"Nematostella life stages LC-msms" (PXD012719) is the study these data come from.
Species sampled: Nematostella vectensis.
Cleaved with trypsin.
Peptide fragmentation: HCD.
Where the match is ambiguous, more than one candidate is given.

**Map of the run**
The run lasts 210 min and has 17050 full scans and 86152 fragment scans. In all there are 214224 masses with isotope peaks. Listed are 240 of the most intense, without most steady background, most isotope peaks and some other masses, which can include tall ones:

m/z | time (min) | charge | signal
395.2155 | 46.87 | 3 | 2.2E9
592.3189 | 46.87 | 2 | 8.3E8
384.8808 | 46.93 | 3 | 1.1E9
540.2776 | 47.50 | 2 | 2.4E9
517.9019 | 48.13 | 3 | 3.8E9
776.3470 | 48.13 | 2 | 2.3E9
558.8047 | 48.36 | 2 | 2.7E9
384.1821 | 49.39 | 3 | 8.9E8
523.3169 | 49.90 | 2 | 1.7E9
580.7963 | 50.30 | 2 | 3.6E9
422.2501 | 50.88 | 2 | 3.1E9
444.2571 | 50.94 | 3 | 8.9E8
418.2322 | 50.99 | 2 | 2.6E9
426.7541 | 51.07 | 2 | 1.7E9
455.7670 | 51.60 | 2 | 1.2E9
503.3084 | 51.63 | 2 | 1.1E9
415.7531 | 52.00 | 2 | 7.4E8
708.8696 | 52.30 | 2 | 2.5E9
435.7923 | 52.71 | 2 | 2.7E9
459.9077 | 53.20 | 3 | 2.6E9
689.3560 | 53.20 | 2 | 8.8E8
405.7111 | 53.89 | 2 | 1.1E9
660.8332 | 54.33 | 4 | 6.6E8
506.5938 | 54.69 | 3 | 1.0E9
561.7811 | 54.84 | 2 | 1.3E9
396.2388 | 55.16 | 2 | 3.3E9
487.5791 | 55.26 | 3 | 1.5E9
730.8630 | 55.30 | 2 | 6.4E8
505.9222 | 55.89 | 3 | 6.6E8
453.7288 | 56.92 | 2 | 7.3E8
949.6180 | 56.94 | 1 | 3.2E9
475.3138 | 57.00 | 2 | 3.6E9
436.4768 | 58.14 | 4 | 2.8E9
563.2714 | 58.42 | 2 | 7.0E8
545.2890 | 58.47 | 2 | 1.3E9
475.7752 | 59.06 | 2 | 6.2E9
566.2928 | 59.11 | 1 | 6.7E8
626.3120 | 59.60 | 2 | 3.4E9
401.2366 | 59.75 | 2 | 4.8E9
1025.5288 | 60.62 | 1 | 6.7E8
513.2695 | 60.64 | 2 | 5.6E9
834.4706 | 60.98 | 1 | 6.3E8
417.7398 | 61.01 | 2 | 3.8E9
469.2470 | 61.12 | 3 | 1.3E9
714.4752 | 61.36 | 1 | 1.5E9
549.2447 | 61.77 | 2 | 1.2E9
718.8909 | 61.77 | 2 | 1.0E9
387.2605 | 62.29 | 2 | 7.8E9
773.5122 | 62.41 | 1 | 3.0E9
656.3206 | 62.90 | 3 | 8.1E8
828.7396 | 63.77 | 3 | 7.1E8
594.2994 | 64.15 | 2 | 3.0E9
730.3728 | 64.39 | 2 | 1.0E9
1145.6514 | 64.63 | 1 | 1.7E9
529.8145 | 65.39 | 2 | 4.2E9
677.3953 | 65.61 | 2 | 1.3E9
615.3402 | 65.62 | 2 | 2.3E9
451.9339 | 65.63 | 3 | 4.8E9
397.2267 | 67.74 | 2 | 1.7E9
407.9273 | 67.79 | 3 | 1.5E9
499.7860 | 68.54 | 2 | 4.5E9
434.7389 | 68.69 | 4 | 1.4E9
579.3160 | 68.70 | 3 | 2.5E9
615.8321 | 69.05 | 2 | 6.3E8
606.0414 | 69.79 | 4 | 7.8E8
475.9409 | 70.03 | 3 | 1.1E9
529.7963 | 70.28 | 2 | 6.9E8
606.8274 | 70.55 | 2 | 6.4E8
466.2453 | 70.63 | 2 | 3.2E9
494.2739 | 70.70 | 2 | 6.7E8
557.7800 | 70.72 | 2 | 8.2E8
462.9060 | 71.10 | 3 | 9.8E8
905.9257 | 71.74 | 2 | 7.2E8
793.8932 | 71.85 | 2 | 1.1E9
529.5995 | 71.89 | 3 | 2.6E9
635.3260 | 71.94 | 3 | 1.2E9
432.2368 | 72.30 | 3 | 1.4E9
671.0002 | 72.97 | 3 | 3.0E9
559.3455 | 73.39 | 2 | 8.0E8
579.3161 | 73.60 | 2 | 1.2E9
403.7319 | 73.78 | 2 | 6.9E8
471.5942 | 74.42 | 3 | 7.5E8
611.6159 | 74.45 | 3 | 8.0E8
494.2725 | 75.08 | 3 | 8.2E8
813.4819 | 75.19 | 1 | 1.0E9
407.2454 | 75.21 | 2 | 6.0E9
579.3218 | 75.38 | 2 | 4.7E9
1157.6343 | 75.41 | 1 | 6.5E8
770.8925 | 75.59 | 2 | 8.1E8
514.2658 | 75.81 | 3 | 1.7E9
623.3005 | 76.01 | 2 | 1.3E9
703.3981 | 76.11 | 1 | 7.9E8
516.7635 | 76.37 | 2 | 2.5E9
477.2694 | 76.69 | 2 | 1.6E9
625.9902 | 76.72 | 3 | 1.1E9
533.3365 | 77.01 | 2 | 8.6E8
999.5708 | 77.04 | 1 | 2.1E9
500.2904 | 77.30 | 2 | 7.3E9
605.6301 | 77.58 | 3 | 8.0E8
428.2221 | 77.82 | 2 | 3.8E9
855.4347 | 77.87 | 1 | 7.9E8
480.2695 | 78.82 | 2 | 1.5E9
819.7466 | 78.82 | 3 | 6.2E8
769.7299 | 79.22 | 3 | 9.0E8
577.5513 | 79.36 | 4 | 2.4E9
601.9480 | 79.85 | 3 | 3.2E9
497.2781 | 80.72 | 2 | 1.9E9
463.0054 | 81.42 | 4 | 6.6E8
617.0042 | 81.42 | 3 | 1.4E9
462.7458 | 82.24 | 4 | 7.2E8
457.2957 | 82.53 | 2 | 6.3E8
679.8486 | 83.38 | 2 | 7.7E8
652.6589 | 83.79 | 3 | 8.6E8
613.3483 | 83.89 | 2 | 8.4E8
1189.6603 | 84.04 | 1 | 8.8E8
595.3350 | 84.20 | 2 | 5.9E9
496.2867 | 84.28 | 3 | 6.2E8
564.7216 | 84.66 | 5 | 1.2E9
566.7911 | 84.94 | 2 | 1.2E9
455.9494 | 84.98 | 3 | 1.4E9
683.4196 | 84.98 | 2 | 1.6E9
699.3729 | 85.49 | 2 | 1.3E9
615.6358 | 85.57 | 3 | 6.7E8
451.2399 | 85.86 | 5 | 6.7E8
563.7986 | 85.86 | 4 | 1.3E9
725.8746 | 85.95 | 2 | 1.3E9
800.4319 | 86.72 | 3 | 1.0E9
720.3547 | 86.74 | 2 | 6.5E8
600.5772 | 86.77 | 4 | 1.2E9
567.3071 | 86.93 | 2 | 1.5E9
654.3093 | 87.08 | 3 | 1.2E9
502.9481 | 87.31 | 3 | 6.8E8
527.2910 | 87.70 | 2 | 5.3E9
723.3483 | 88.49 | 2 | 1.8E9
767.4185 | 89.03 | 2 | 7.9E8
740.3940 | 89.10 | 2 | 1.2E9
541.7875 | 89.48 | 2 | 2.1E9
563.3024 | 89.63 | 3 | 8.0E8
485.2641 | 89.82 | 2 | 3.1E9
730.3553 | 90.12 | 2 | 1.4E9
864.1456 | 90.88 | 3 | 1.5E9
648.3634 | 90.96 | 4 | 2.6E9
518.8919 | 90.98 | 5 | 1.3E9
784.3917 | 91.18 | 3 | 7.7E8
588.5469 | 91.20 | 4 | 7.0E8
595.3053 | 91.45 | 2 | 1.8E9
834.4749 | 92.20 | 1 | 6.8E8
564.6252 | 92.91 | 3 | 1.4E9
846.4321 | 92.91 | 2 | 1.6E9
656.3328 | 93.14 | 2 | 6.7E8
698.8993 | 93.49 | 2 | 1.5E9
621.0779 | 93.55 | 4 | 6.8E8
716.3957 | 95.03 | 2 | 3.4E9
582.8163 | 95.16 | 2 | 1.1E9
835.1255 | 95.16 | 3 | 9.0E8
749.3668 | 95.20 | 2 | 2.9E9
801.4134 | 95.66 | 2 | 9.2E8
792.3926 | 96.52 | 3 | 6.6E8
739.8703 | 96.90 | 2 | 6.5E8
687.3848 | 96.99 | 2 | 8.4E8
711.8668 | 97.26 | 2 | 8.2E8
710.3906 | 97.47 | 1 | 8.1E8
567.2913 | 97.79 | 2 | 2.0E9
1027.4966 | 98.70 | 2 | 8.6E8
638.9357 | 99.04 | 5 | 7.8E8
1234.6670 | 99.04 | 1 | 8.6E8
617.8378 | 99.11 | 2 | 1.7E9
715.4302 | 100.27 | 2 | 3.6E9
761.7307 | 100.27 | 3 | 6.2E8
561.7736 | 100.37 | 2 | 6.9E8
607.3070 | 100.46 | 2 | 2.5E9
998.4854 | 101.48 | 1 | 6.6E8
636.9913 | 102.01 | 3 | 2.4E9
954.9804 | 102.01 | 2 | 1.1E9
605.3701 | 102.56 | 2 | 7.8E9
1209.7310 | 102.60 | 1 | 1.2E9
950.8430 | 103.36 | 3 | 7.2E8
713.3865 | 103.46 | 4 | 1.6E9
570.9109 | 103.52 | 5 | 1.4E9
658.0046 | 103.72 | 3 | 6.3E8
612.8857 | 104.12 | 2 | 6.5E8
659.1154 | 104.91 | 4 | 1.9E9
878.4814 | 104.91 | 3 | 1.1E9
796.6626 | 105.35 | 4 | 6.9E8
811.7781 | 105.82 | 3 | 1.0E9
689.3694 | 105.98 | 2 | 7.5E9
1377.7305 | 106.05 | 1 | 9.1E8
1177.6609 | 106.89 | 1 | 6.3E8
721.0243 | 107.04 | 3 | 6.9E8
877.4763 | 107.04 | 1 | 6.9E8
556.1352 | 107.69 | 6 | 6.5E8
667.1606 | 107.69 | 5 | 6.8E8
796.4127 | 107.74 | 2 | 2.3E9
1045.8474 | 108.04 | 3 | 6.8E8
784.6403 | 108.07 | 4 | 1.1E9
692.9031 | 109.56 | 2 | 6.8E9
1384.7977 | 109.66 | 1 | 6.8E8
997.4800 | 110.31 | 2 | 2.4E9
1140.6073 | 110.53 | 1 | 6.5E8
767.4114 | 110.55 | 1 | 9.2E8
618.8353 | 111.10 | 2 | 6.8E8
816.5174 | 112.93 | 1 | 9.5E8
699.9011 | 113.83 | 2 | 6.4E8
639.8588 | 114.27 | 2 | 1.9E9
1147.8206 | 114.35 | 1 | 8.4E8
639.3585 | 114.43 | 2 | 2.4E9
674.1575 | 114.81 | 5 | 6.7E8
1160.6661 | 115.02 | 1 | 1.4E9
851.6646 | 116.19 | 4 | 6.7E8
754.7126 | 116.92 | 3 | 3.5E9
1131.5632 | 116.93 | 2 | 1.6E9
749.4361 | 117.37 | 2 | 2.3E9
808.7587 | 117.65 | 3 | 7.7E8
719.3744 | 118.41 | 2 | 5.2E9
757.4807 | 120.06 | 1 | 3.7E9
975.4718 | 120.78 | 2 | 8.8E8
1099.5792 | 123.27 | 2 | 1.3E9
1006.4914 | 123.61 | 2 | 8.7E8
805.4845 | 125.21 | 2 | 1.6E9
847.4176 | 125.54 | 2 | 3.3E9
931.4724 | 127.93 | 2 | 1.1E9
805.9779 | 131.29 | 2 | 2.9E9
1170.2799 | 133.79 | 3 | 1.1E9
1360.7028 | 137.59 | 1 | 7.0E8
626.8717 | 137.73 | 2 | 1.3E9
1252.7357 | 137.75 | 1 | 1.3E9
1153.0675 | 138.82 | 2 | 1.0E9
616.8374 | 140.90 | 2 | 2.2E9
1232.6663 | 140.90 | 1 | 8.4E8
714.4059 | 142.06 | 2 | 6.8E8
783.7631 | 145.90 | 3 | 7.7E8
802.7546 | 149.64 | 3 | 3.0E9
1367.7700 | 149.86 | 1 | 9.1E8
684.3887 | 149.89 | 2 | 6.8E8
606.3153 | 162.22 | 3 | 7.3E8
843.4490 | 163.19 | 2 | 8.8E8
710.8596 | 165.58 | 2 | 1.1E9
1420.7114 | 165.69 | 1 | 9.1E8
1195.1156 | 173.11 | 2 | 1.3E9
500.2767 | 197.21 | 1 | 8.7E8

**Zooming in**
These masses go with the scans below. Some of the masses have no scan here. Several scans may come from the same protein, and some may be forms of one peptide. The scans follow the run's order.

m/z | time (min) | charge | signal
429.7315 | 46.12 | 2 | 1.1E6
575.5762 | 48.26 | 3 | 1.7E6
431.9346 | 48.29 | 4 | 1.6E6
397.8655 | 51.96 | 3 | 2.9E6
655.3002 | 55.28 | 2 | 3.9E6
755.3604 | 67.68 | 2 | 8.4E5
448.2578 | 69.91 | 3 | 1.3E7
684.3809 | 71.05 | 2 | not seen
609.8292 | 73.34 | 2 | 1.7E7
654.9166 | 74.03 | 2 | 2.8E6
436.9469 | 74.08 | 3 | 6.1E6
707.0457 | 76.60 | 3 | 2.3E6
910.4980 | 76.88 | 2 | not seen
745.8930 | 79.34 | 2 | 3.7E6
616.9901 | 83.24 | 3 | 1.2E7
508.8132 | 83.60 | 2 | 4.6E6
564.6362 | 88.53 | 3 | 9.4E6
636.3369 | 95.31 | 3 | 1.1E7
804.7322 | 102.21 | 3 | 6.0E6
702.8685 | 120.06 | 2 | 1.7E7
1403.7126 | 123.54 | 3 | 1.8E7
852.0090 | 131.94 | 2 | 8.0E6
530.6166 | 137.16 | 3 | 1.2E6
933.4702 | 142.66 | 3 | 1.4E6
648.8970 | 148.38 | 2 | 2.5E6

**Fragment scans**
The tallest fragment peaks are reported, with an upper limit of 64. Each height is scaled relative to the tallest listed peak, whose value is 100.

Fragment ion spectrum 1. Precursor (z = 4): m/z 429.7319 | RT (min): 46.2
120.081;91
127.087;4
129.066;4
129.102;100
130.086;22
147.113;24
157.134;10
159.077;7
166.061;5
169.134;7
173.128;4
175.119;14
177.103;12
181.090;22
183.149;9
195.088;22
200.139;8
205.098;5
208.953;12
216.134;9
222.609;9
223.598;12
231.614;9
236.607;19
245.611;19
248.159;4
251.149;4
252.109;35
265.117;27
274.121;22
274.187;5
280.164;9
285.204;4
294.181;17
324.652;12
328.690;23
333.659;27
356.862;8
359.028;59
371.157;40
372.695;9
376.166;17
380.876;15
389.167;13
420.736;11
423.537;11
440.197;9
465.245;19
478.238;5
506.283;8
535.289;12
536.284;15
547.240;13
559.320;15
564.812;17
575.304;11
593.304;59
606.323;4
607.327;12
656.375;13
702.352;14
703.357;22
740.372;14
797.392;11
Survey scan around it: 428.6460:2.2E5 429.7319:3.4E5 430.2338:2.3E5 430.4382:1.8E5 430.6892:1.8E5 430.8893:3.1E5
Matched peaks: no ion series assigned
Shortlist: no peptide assigned

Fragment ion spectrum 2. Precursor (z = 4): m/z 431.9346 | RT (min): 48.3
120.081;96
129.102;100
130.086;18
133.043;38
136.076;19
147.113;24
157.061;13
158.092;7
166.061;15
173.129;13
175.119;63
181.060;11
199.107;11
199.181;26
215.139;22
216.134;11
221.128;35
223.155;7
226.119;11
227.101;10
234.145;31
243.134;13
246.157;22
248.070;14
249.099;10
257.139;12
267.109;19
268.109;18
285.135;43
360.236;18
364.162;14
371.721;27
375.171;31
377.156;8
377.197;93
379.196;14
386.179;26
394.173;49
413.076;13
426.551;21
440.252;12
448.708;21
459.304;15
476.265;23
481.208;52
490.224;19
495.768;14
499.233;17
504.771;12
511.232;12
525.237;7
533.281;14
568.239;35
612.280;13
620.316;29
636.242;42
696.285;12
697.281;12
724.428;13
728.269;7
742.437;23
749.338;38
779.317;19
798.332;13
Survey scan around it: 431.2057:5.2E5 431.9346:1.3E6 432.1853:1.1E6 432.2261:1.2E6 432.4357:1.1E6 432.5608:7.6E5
Matched peaks:
147.113,y1 +K
234.145,y2 +S
394.173,y3 +C(+57.02)
481.208,y4 +S
568.239,y5 +S
728.269,y6 +C(+57.02)
386.179,b3 +TFH
612.280,b5 +PE
749.338,b6 +H
375.171,b6++
448.708,b7++ +F
499.233,b8++ +T
129.102,y1-H2O
130.086,y1-NH3
216.134,y2-H2O
377.156,y3-NH3
490.224,b8-H2O++
221.128,a2
364.162,int(HPE)
511.232,int(FHPE)
120.081,imm(F)
133.043,imm(C(cam))
Shortlist:
1. TFHPEHFTC(+57.02)SSC(+57.02)SK, 99%
From: LIM domain-binding protein 3 (ldb3, I2G9D3)

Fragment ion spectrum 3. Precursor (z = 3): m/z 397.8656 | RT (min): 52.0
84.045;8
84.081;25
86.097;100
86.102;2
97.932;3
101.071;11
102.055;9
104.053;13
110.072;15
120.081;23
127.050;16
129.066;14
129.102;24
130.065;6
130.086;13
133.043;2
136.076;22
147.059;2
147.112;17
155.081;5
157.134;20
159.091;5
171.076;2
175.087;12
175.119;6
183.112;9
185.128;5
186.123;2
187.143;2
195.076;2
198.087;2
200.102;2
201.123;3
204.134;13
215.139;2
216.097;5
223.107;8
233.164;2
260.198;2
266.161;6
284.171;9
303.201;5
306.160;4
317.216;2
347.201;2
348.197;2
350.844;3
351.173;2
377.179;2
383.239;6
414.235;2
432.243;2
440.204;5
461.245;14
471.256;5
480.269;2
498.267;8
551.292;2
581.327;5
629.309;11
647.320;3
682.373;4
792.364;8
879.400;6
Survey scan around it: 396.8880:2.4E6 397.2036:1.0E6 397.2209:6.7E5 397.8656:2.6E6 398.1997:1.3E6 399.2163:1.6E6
Matched peaks:
147.112,y1 +K
284.171,y2 +H
383.239,y3 +V
498.267,y4 +D
629.309,y5 +M
792.364,y6 +Y
879.400,y7 +S
440.204,y7++
185.128,b2 +LA
129.102,y1-H2O
130.086,y1-NH3
266.161,y2-H2O
157.134,a2
101.071,int(AG-CO)
129.066,int(AG)
198.087,int(GAS-H2O)
200.102,int(AGA)
216.097,int(GAS)
84.081,imm(K-NH3)
86.097,imm(L/I)
104.053,imm(M)
110.072,imm(H)
136.076,imm(Y)
Shortlist:
1. LAGASYMDVHK, 99%
From: Probable imidazolonepropionase (amdhd1, A7RX26)

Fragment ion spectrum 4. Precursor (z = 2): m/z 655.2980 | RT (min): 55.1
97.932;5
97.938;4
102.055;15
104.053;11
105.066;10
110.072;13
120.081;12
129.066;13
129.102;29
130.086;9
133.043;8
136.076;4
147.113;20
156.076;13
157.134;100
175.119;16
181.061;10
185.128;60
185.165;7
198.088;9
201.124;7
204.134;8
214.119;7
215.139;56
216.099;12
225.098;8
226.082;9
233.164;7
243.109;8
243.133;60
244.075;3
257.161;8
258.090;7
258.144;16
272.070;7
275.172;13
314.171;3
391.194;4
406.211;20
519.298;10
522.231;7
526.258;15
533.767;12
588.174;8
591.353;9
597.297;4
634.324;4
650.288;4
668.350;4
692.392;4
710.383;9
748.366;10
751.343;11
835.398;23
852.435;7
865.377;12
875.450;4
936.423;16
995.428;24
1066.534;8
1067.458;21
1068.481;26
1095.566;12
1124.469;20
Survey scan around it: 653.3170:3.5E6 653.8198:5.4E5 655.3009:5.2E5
Matched peaks:
175.119,y1 +R
391.194,y3 +TD
522.231,y4 +M
650.288,y5 +Q
751.343,y6 +T
865.377,y7 +N
936.423,y8 +A
1067.458,y9 +M
243.133,b2 +LE
215.139,a2
102.055,imm(E)
104.053,imm(M)
Shortlist:
1. LEMANTQMTDR, 99%
From: Tropomodulin (NEMVEDRAFT_v1g102755, A7S397)
Likely also present: ALEC(+57.02)SNDLMQK [z=2] - y1 147.113, b2 185.128, y2 275.172, b3 314.171, y3 406.211, y4 519.298, y5 634.324, y6 748.366, y7 835.398, y8 995.428, y9 1124.469

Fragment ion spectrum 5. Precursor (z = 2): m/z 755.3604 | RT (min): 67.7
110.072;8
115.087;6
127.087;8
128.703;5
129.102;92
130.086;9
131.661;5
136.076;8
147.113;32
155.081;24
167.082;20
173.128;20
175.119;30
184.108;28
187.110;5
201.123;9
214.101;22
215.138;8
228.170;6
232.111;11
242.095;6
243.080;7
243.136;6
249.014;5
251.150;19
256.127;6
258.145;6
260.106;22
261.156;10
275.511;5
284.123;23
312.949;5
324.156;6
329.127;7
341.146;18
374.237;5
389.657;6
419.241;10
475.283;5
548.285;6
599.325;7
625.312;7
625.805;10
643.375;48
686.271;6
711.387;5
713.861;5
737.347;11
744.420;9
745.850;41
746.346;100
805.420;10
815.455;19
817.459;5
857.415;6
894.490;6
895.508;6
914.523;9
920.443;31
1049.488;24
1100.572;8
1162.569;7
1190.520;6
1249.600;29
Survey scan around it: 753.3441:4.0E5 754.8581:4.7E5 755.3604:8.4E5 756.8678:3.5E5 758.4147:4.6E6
Matched peaks:
175.119,y1 +R
419.241,y3 +LM
548.285,y4 +E
805.420,y6 +EK
920.443,y7 +D
1049.488,y8 +E
1162.569,y9 +L
1249.600,y10 +S
625.312,y10++
260.106,b2 +QM
242.095,b2-H2O
243.080,b2-NH3
329.127,b3-H2O
686.271,b6-H2O
232.111,a2
745.850,p-H2O++
746.346,p-NH3++
Shortlist:
1. QMSLEDEKELMR picked at isotope +1, 99%
From: Protein kinase domain-containing protein (NEMVEDRAFT_v1g82599, A7RIM4)

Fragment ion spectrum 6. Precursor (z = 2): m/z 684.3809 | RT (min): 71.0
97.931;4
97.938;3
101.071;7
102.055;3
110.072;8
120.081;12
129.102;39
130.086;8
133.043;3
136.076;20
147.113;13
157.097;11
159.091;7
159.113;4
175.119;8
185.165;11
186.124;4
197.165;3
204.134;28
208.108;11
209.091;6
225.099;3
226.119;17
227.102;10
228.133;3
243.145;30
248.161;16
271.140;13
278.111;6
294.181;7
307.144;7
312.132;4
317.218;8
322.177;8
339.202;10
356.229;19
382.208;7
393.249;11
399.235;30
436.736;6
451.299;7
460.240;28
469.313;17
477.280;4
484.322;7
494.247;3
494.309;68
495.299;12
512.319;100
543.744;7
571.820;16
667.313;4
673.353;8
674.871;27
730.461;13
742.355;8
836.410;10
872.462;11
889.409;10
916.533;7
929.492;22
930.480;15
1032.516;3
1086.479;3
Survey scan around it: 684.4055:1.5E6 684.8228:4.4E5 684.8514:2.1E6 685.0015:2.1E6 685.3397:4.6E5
Matched peaks:
147.113,y1 +K
204.134,y2 +G
317.218,y3 +I
872.462,y8
436.736,y8++
929.492,y9 +G
226.119,b2 +QP
339.202,b3 +I
129.102,y1-H2O
130.086,y1-NH3
186.124,y2-H2O
208.108,b2-H2O
209.091,b2-NH3
322.177,b3-NH3
477.280,b5-H2O
101.071,a1
674.871,p-H2O++
133.043,imm(C(cam))
Shortlist:
1. QPIVGPC(+57.02)VQAIGK picked at isotope +1, 99%
From: LIM domain-binding protein 3 (ldb3, I2G9D3)

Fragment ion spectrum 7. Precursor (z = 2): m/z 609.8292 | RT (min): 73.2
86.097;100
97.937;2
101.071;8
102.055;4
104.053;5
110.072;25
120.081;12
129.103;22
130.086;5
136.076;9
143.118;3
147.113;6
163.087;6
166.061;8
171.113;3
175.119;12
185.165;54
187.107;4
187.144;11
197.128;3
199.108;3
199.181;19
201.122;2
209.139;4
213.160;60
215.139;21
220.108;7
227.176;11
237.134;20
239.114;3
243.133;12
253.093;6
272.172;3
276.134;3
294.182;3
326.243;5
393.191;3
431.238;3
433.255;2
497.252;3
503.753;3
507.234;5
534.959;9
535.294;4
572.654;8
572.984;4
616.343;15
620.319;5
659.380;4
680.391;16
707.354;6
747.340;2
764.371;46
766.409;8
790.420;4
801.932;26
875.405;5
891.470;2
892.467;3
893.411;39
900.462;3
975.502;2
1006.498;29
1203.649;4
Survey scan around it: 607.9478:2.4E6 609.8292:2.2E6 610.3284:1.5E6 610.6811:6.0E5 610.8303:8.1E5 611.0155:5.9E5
Matched peaks:
175.119,y1 +R
393.191,y3 +SM
507.234,y4 +N
620.319,y5 +I
707.354,y6 +S
764.371,y7 +G
893.411,y8 +E
1006.498,y9 +I
503.753,y9++
213.160,b2 +VL
326.243,b3 +I
747.340,y7-NH3
875.405,y8-H2O
185.165,a2
199.181,int(LI-CO)
201.122,int(SI)
215.139,int(IE-CO)
227.176,int(LI)
243.133,int(IE)
86.097,imm(L/I)
102.055,imm(E)
104.053,imm(M)
Shortlist:
1. VLIEGSINSMR, 99%
From: Actin-related protein 2/3 complex subunit 4 (NEMVEDRAFT_v1g236559, A7RRG4)

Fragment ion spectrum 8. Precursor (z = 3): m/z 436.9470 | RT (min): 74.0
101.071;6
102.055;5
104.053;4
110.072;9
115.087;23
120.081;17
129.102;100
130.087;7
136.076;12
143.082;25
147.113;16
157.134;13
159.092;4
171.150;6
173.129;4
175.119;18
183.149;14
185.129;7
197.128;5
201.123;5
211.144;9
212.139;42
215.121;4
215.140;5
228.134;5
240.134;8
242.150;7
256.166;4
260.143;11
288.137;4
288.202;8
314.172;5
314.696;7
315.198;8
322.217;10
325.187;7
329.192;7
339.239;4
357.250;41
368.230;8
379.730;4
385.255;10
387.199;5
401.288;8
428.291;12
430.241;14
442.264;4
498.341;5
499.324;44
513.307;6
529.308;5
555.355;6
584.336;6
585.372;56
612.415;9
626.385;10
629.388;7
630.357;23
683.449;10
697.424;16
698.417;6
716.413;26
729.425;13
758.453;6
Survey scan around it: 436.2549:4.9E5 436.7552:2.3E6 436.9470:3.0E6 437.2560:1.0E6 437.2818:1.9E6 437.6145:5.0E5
Matched peaks:
147.113,y1 +K
357.250,y3 +PI
428.291,y4 +A
499.324,y5 +A
612.415,y6 +I
683.449,y7 +A
442.264,b4
555.355,b5 +L
626.385,b6 +A
697.424,b7 +A
129.102,y1-H2O
130.087,y1-NH3
339.239,y3-H2O
240.134,int(AAP)
256.166,int(LAA)
314.172,int(AEL)
102.055,imm(E)
Shortlist:
1. LKAELAAIAAPIK, 99%
From: Protein kinase domain-containing protein (NEMVEDRAFT_v1g82599, A7RIM4)

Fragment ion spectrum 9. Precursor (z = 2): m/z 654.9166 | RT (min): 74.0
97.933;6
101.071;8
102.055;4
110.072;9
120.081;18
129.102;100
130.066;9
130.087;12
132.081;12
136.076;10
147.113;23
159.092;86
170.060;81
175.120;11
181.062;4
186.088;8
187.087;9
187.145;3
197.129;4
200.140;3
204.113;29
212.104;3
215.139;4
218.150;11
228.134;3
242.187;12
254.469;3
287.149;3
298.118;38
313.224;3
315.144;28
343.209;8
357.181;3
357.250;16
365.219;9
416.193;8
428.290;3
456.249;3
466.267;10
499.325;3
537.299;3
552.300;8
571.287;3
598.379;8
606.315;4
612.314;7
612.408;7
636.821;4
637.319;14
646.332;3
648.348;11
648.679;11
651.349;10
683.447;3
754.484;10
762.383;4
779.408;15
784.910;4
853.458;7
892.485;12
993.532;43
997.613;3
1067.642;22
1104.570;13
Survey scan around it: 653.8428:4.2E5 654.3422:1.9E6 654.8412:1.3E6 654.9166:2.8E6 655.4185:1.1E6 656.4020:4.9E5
Same neutral mass as scan 8, in a different charge state and at about the same time. The peaks in common include that scan's y1, y3, y4, y5, y6 and y7.
Matched peaks:
147.113,y1 +K
357.250,y3 +PI
428.290,y4 +A
499.325,y5 +A
612.408,y6 +I
683.447,y7 +A
754.484,y8 +A
1067.642,y11 +AEL
598.379,y12++ +K
242.187,b2 +LK
313.224,b3 +A
129.102,y1-H2O
130.087,y1-NH3
102.055,imm(E)
Shortlist:
1. LKAELAAIAAPIK, 90%
From: Protein kinase domain-containing protein (NEMVEDRAFT_v1g82599, A7RIM4)

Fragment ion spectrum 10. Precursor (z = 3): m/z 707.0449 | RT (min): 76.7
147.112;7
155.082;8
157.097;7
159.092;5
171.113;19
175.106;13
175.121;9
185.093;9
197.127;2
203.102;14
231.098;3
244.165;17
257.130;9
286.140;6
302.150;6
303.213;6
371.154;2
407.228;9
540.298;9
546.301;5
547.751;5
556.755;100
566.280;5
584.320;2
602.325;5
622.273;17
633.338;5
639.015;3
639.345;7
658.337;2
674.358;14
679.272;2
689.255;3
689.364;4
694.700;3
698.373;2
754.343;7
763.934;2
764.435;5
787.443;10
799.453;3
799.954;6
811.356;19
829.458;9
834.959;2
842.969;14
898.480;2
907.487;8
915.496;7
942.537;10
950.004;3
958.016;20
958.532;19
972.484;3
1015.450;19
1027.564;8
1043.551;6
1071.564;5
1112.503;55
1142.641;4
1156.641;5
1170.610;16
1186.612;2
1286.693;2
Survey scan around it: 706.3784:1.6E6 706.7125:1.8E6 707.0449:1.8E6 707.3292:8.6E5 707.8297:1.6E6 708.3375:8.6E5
Matched peaks:
175.121,y1 +R
303.213,y2 +K
546.301,y4 +NE
674.358,y5 +Q
787.443,y6 +L
915.496,y7 +Q
1043.551,y8 +Q
1156.641,y9 +L
763.934,y12++ +LKE
799.453,y13++ +A
842.969,y14++ +S
907.487,y15++ +E
958.016,y16++ +T
639.015,y16+++
203.102,b2 +TT
898.480,y7-NH3
185.093,b2-H2O
286.140,b3-H2O
175.106,a2
639.345,y16+++ 13C
764.435,y12++ 13C
799.954,y13++ 13C
Shortlist:
1. TTTESALKELQQLQNEKR picked at isotope +2, 99%
From: Protein kinase domain-containing protein (NEMVEDRAFT_v1g82599, A7RIM4)

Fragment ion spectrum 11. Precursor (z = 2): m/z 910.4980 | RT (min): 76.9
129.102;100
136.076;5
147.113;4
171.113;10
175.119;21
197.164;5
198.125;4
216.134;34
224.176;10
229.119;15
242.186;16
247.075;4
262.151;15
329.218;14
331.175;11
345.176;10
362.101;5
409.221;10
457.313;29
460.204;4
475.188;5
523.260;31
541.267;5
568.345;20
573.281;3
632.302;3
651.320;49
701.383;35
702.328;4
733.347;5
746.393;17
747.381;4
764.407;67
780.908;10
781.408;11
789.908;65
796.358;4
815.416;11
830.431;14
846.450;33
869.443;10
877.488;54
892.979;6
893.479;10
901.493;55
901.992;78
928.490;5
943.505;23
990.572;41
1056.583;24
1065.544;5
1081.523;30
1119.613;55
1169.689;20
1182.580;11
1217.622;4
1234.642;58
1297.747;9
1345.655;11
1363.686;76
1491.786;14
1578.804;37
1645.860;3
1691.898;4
Matched peaks:
175.119,y1 +R
262.151,y2 +S
409.221,y3 +F
523.260,y4 +N
651.320,y5 +Q
764.407,y6 +L
877.488,y7 +L
990.572,y8 +L
1119.613,y9 +E
1234.642,y10 +D
1363.686,y11 +E
1491.786,y12 +K
746.393,y12++
1578.804,y13 +S
789.908,y13++
1691.898,y14 +L
846.450,y14++
242.186,b2 +KL
329.218,b3 +S
457.313,b4 +K
701.383,b6 +ED
830.431,b7 +E
943.505,b8 +L
1056.583,b9 +L
1169.689,b10 +L
1297.747,b11 +Q
1645.860,b14 +NFS
747.381,y6-NH3
1217.622,y10-NH3
1345.655,y11-H2O
780.908,y13-H2O++
224.176,b2-H2O
568.345,b5-H2O
901.493,p-H2O++
901.992,p-NH3++
198.125,int(SK-H2O)
216.134,int(SK)
345.176,int(SKE)
460.204,int(SKED)
781.408,y13-H2O++ 13C
Shortlist:
1. KLSKEDELLLQNFSR, 99%
From: Translocon-associated protein subunit gamma (NEMVEDRAFT_v1g243762, A7S9J2)

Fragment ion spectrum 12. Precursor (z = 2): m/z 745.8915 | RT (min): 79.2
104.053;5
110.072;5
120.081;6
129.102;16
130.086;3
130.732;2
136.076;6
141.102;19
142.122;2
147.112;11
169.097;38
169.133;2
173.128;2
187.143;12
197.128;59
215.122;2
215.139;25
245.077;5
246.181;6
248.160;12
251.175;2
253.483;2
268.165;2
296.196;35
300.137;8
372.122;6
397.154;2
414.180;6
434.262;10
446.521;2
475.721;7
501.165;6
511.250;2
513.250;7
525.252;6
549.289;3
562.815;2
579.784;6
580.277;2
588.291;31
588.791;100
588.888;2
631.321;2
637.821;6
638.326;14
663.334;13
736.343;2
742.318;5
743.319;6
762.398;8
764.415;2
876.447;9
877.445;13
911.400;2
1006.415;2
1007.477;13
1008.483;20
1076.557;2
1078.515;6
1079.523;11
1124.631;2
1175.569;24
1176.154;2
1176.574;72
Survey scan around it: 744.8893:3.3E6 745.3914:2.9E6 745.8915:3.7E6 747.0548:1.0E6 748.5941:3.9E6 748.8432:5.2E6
Matched peaks: no ion series assigned
Shortlist: unknown

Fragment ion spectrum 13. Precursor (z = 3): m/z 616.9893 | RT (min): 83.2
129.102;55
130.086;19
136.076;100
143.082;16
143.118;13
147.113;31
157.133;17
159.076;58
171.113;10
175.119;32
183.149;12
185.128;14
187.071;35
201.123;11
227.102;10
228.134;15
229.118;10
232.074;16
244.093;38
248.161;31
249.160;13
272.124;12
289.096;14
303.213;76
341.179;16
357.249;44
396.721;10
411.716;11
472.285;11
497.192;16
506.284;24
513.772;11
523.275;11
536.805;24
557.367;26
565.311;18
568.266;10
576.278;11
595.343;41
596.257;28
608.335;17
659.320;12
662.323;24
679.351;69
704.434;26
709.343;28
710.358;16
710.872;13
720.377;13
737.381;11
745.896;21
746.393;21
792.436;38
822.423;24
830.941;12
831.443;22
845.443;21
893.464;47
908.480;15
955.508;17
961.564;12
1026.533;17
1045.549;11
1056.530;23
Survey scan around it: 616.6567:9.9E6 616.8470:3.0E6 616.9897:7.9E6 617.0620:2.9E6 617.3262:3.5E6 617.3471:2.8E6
Matched peaks:
147.113,y1 +K
357.249,y3 +PI
908.480,y8
1045.549,y9 +H
523.275,y9++
745.896,y13++
830.941,y15++ +GL
187.071,b2 +DA
244.093,b3 +G
129.102,y1-H2O
130.086,y1-NH3
737.381,y13-NH3++
822.423,y15-NH3++
159.076,a2
746.393,y13++ 13C
831.443,y15++ 13C
Shortlist:
1. DAGLAINFHGDELHPIK picked at isotope +2, 90%
From: Probable imidazolonepropionase (amdhd1, A7RX26)

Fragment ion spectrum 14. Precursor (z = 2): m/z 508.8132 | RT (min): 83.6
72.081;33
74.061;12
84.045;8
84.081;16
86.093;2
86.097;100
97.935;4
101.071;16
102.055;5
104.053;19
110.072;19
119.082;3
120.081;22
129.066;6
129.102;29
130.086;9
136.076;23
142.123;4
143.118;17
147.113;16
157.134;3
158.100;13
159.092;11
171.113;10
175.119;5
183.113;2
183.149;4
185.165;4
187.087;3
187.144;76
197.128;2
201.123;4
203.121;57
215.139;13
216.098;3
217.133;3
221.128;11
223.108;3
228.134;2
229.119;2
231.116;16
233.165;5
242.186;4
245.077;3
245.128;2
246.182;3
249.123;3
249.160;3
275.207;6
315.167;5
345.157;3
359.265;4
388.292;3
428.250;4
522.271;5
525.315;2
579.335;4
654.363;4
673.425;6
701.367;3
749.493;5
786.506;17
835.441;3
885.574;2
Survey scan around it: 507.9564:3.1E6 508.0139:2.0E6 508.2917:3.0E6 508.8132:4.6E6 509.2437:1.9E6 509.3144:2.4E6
Matched peaks:
147.113,y1 +K
246.182,y2 +V
359.265,y3 +L
673.425,y6 +NSI
786.506,y7 +I
885.574,y8 +V
231.116,b2 +MV
129.102,y1-H2O
130.086,y1-NH3
203.121,a2
315.167,int(INS)
428.250,int(INSI)
72.081,imm(V)
84.081,imm(K-NH3)
86.097,imm(L/I)
104.053,imm(M)
Shortlist:
1. MVINSILVK, 99%
From: AP-3 complex subunit beta C-terminal domain-containing protein (NEMVEDRAFT_v1g132142, A7SUC1)

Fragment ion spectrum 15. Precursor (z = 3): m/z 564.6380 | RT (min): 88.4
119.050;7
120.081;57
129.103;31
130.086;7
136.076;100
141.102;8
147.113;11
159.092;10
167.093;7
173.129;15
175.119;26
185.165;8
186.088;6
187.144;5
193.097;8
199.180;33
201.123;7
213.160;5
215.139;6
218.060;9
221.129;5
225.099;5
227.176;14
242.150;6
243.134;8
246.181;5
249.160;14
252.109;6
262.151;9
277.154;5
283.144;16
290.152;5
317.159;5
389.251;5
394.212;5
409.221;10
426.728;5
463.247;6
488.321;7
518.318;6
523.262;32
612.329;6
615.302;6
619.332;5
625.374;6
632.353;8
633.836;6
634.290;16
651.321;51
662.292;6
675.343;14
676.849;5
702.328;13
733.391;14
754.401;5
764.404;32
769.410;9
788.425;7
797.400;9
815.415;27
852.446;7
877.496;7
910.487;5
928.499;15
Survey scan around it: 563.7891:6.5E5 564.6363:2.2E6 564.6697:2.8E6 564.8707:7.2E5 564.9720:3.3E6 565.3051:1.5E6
Against scan 11, the neutral mass is about 128.09 Da lighter. The peaks in common include that scan's y1, y2, y3, y4, y5, y6 and y7. Moved by the same mass: scan 11's b3 to 201.123 (b2 here), b7 to 702.328 (b6 here), b8 to 815.415 (b7 here), b9 to 928.499 (b8 here).
Matched peaks:
175.119,y1 +R
262.151,y2 +S
409.221,y3 +F
523.262,y4 +N
651.321,y5 +Q
764.404,y6 +L
877.496,y7 +L
201.123,b2 +LS
702.328,b6
815.415,b7 +L
928.499,b8 +L
634.290,y5-NH3
317.159,y5-H2O++
797.400,b7-H2O
910.487,b8-H2O
633.836,b11-NH3++
173.129,a2
199.180,int(LL-CO)
215.139,int(EL-CO)
227.176,int(LL)
242.150,int(LQ)
243.134,int(EL)
120.081,imm(F)
Shortlist:
1. LSKEDELLLQNFSR, 99%
From: Translocon-associated protein subunit gamma (NEMVEDRAFT_v1g243762, A7S9J2)

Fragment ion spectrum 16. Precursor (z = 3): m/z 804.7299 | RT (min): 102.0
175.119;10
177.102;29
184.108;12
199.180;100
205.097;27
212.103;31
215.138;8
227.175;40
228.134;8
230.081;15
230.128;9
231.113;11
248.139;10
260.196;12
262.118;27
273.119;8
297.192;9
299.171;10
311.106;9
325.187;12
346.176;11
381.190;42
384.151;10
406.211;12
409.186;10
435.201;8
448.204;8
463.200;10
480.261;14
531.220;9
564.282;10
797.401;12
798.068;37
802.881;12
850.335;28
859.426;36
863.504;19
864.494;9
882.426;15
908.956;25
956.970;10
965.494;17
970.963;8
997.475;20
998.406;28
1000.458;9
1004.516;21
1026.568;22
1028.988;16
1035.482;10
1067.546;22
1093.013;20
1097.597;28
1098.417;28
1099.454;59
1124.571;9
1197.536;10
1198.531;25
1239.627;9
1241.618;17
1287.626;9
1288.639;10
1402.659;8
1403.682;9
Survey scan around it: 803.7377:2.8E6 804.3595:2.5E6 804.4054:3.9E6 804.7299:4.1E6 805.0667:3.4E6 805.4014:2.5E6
Matched peaks:
381.190,y4
1239.627,y12
1093.013,y20++
227.175,b2 +LL
199.180,a2
Shortlist:
1. LLEGSQFYAYGGKPFC(+57.02)VLHGAP picked at isotope +1, 35%
2. LLEGSQ(+0.98)FYAYGGKPFC(+57.02)VLHGAP, 20%
3. other, 45%
From: LIM domain-binding protein 3 (ldb3, I2G9D3), if the peptide is right

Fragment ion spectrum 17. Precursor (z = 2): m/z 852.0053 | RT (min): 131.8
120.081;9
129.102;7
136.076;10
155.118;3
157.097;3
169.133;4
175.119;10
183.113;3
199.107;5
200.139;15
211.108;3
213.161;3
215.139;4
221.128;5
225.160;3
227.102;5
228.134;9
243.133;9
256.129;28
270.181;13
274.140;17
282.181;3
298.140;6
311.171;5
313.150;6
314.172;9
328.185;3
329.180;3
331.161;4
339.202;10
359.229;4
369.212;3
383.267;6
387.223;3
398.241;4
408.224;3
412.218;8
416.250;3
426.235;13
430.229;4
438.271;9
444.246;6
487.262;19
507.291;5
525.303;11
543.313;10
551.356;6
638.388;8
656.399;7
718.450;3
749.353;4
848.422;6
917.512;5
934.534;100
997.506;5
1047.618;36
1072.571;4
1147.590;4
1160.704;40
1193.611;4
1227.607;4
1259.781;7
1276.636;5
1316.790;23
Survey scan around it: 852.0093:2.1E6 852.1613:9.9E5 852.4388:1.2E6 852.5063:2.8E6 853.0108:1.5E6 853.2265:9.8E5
Matched peaks:
175.119,y1 +R
934.534,y8
1047.618,y9 +L
1160.704,y10 +L
1259.781,y11 +V
1316.790,y12 +G
274.140,b3 +SSV
387.223,b4 +I
444.246,b5 +G
543.313,b6 +V
656.399,b7 +L
917.512,y8-NH3
256.129,b3-H2O
369.212,b4-H2O
426.235,b5-H2O
525.303,b6-H2O
638.388,b7-H2O
359.229,a4
416.250,a5
129.102,int(GV-CO)
157.097,int(GV)
199.107,int(PT)
213.161,int(VI)
270.181,int(VIG)
383.267,int(IGVL)
136.076,imm(Y)
Shortlist:
1. SSVIGVLLPTTAYILR, 90%
From: Probable imidazolonepropionase (amdhd1, A7RX26)

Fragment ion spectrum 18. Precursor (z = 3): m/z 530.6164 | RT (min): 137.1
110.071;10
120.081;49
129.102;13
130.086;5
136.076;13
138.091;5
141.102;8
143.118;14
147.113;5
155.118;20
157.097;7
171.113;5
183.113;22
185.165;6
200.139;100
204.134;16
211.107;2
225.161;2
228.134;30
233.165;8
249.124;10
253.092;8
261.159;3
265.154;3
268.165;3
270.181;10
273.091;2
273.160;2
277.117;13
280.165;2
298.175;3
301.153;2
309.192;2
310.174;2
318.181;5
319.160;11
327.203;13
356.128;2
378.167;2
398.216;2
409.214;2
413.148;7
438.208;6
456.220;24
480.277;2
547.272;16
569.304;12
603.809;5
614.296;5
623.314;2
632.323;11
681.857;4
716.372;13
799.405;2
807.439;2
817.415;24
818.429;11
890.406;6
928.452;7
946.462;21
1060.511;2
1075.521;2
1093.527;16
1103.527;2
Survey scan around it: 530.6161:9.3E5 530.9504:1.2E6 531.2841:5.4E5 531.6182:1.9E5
Matched peaks:
147.113,y1 +K
204.134,y2 +G
319.160,y3 +D
456.220,y4 +H
569.304,y5 +L
716.372,y6 +F
817.415,y7 +T
409.214,y7++
946.462,y8 +E
1093.527,y9 +F
547.272,y9++
603.809,y10++ +L
632.323,y11++ +G
681.857,y12++ +V
228.134,b2 +NL
327.203,b3 +V
129.102,y1-H2O
130.086,y1-NH3
301.153,y3-H2O
438.208,y4-H2O
799.405,y7-H2O
928.452,y8-H2O
1075.521,y9-H2O
623.314,y11-H2O++
211.107,b2-NH3
309.192,b3-H2O
310.174,b3-NH3
480.277,b5-NH3
200.139,a2
143.118,int(GL-CO)
157.097,int(VG)
171.113,int(GL)
233.165,int(LF-CO)
249.124,int(TF)
253.092,int(HD)
261.159,int(LF)
270.181,int(LVG)
277.117,int(FE)
318.181,int(GLF)
378.167,int(FET)
398.216,int(FLH)
110.071,imm(H)
120.081,imm(F)
Shortlist:
1. NLVGLFETFLHDGK, 99%
From: Protein kinase domain-containing protein (NEMVEDRAFT_v1g82599, A7RIM4)

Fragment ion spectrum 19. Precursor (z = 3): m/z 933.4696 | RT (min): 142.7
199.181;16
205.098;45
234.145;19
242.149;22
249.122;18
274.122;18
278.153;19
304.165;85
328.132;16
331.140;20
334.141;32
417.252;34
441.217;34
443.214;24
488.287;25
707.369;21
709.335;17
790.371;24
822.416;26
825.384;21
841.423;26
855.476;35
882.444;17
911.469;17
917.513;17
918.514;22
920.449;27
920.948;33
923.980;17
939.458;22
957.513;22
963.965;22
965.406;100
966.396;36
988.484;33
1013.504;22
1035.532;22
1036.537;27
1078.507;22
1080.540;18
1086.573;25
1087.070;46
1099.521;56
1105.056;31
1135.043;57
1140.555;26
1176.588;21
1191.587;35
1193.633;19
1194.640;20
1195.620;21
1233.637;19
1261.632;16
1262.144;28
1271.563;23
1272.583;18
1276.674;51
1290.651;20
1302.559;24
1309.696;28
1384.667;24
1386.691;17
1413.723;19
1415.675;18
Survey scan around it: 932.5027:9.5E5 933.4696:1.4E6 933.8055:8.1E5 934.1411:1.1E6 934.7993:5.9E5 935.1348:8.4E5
Matched peaks:
234.145,y2 +SK
965.406,y8
1078.507,y9 +I
1302.559,y11 +SH
1415.675,y12 +I
920.449,y16++
963.965,y17++ +S
1013.504,y18++ +V
1099.521,y20++ +GD
1135.043,y21++ +A
1191.587,y22++ +L
205.098,b2 +GF
304.165,b3 +V
417.252,b4 +I
917.513,b18++
242.149,int(LAG)
920.948,y16++ 13C
Shortlist:
1. GFVILAGDVSPIDVISHIPVMC(+57.02)EDSK, 90%
From: H/ACA ribonucleoprotein complex subunit 2 (NEMVEDRAFT_v1g234038, A7RID9)

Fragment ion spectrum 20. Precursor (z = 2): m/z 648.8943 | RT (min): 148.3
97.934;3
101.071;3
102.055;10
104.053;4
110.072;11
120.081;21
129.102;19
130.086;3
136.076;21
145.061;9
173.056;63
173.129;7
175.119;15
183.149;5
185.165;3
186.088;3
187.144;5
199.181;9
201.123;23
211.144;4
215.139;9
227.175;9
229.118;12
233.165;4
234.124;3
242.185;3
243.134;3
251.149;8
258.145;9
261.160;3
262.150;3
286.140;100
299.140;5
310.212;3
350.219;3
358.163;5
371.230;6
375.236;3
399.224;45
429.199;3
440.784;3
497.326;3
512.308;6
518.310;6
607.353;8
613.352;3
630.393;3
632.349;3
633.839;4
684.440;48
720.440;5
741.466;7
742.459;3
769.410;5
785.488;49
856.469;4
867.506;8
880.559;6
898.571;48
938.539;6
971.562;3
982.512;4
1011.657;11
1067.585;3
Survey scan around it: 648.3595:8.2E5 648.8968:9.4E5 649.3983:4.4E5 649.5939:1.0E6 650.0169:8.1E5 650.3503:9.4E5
Matched peaks:
175.119,y1 +R
262.150,y2 +S
375.236,y3 +I
684.440,y6 +PLV
785.488,y7 +T
898.571,y8 +L
1011.657,y9 +L
173.056,b1 +(+43.01)-E
286.140,b2 +L
399.224,b3 +L
512.308,b4 +L
613.352,b5 +T
880.559,y8-H2O
440.784,y8-H2O++
497.326,y9-H2O++
145.061,a1
258.145,a2
371.230,a3
173.129,int(IS-CO)
183.149,int(PL-CO)
187.144,int(LT-CO)
199.181,int(LL-CO)
201.123,int(IS)
211.144,int(PL)
215.139,int(LT)
227.175,int(LL)
310.212,int(PLV)
102.055,imm(E)
Shortlist:
1. (+43.01)-ELLLTPLVISR, 90%
From: Actin-related protein 2/3 complex subunit 4 (NEMVEDRAFT_v1g236559, A7RRG4)

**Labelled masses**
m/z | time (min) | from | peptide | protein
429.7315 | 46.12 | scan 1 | unassigned | -
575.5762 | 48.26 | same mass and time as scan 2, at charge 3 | TFHPEHFTC(+57.02)SSC(+57.02)SK | ldb3
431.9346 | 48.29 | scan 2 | TFHPEHFTC(+57.02)SSC(+57.02)SK | ldb3
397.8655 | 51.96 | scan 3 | LAGASYMDVHK | amdhd1
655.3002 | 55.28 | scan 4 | LEMANTQMTDR | Tropomodulin (A7S397)
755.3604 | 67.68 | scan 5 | QMSLEDEKELMR picked at isotope +1 | Protein kinase domain-containing protein (A7RIM4)
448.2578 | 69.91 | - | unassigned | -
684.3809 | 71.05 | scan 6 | QPIVGPC(+57.02)VQAIGK picked at isotope +1 | ldb3
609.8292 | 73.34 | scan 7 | VLIEGSINSMR | Actin-related protein 2/3 complex subunit 4 (A7RRG4)
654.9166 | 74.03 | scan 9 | LKAELAAIAAPIK | Protein kinase domain-containing protein (A7RIM4)
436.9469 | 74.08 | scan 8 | LKAELAAIAAPIK | Protein kinase domain-containing protein (A7RIM4)
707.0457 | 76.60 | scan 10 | TTTESALKELQQLQNEKR picked at isotope +2 | Protein kinase domain-containing protein (A7RIM4)
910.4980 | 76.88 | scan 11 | KLSKEDELLLQNFSR | Translocon-associated protein subunit gamma (A7S9J2)
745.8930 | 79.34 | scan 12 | unassigned | -
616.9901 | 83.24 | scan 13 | DAGLAINFHGDELHPIK picked at isotope +2 | amdhd1
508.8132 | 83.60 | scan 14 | MVINSILVK | AP-3 complex subunit beta C-terminal domain-containing protein (A7SUC1)
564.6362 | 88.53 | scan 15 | LSKEDELLLQNFSR | Translocon-associated protein subunit gamma (A7S9J2)
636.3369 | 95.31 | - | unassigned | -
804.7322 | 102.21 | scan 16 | LLEGSQFYAYGGKPFC(+57.02)VLHGAP picked at isotope +1 (only a guess) | ldb3, if the peptide is right
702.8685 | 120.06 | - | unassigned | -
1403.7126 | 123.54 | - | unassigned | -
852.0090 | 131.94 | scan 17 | SSVIGVLLPTTAYILR | amdhd1
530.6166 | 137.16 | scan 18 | NLVGLFETFLHDGK | Protein kinase domain-containing protein (A7RIM4)
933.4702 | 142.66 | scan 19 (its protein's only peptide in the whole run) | GFVILAGDVSPIDVISHIPVMC(+57.02)EDSK | H/ACA ribonucleoprotein complex subunit 2 (A7RID9) (rests on one peptide)
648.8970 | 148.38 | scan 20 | (+43.01)-ELLLTPLVISR | Actin-related protein 2/3 complex subunit 4 (A7RRG4)

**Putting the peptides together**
- Scans 2 and 6: 2 peptides of LIM domain-binding protein 3 (ldb3, I2G9D3). These scans cover residues 480-506 of its 589 residues. Scan 16 may belong here too.
- Scans 3, 13 and 17: 3 peptides of Probable imidazolonepropionase (amdhd1, A7RX26). These scans cover residues 106-116, 254-270 and 300-315 of its 429 residues.
- Scans 5, 8, 9, 10 and 18: 4 peptides of Protein kinase domain-containing protein (NEMVEDRAFT_v1g82599, A7RIM4). These scans cover residues 78-91, 461-473, 815-826 and 856-873 of its 924 residues.
- Scans 7 and 20: 2 peptides of Actin-related protein 2/3 complex subunit 4 (NEMVEDRAFT_v1g236559, A7RRG4). These scans cover residues 45-55 and 61-71 of its 168 residues.
- Scans 11 and 15: 2 peptides of Translocon-associated protein subunit gamma (NEMVEDRAFT_v1g243762, A7S9J2). These scans cover residues 6-20 of its 184 residues.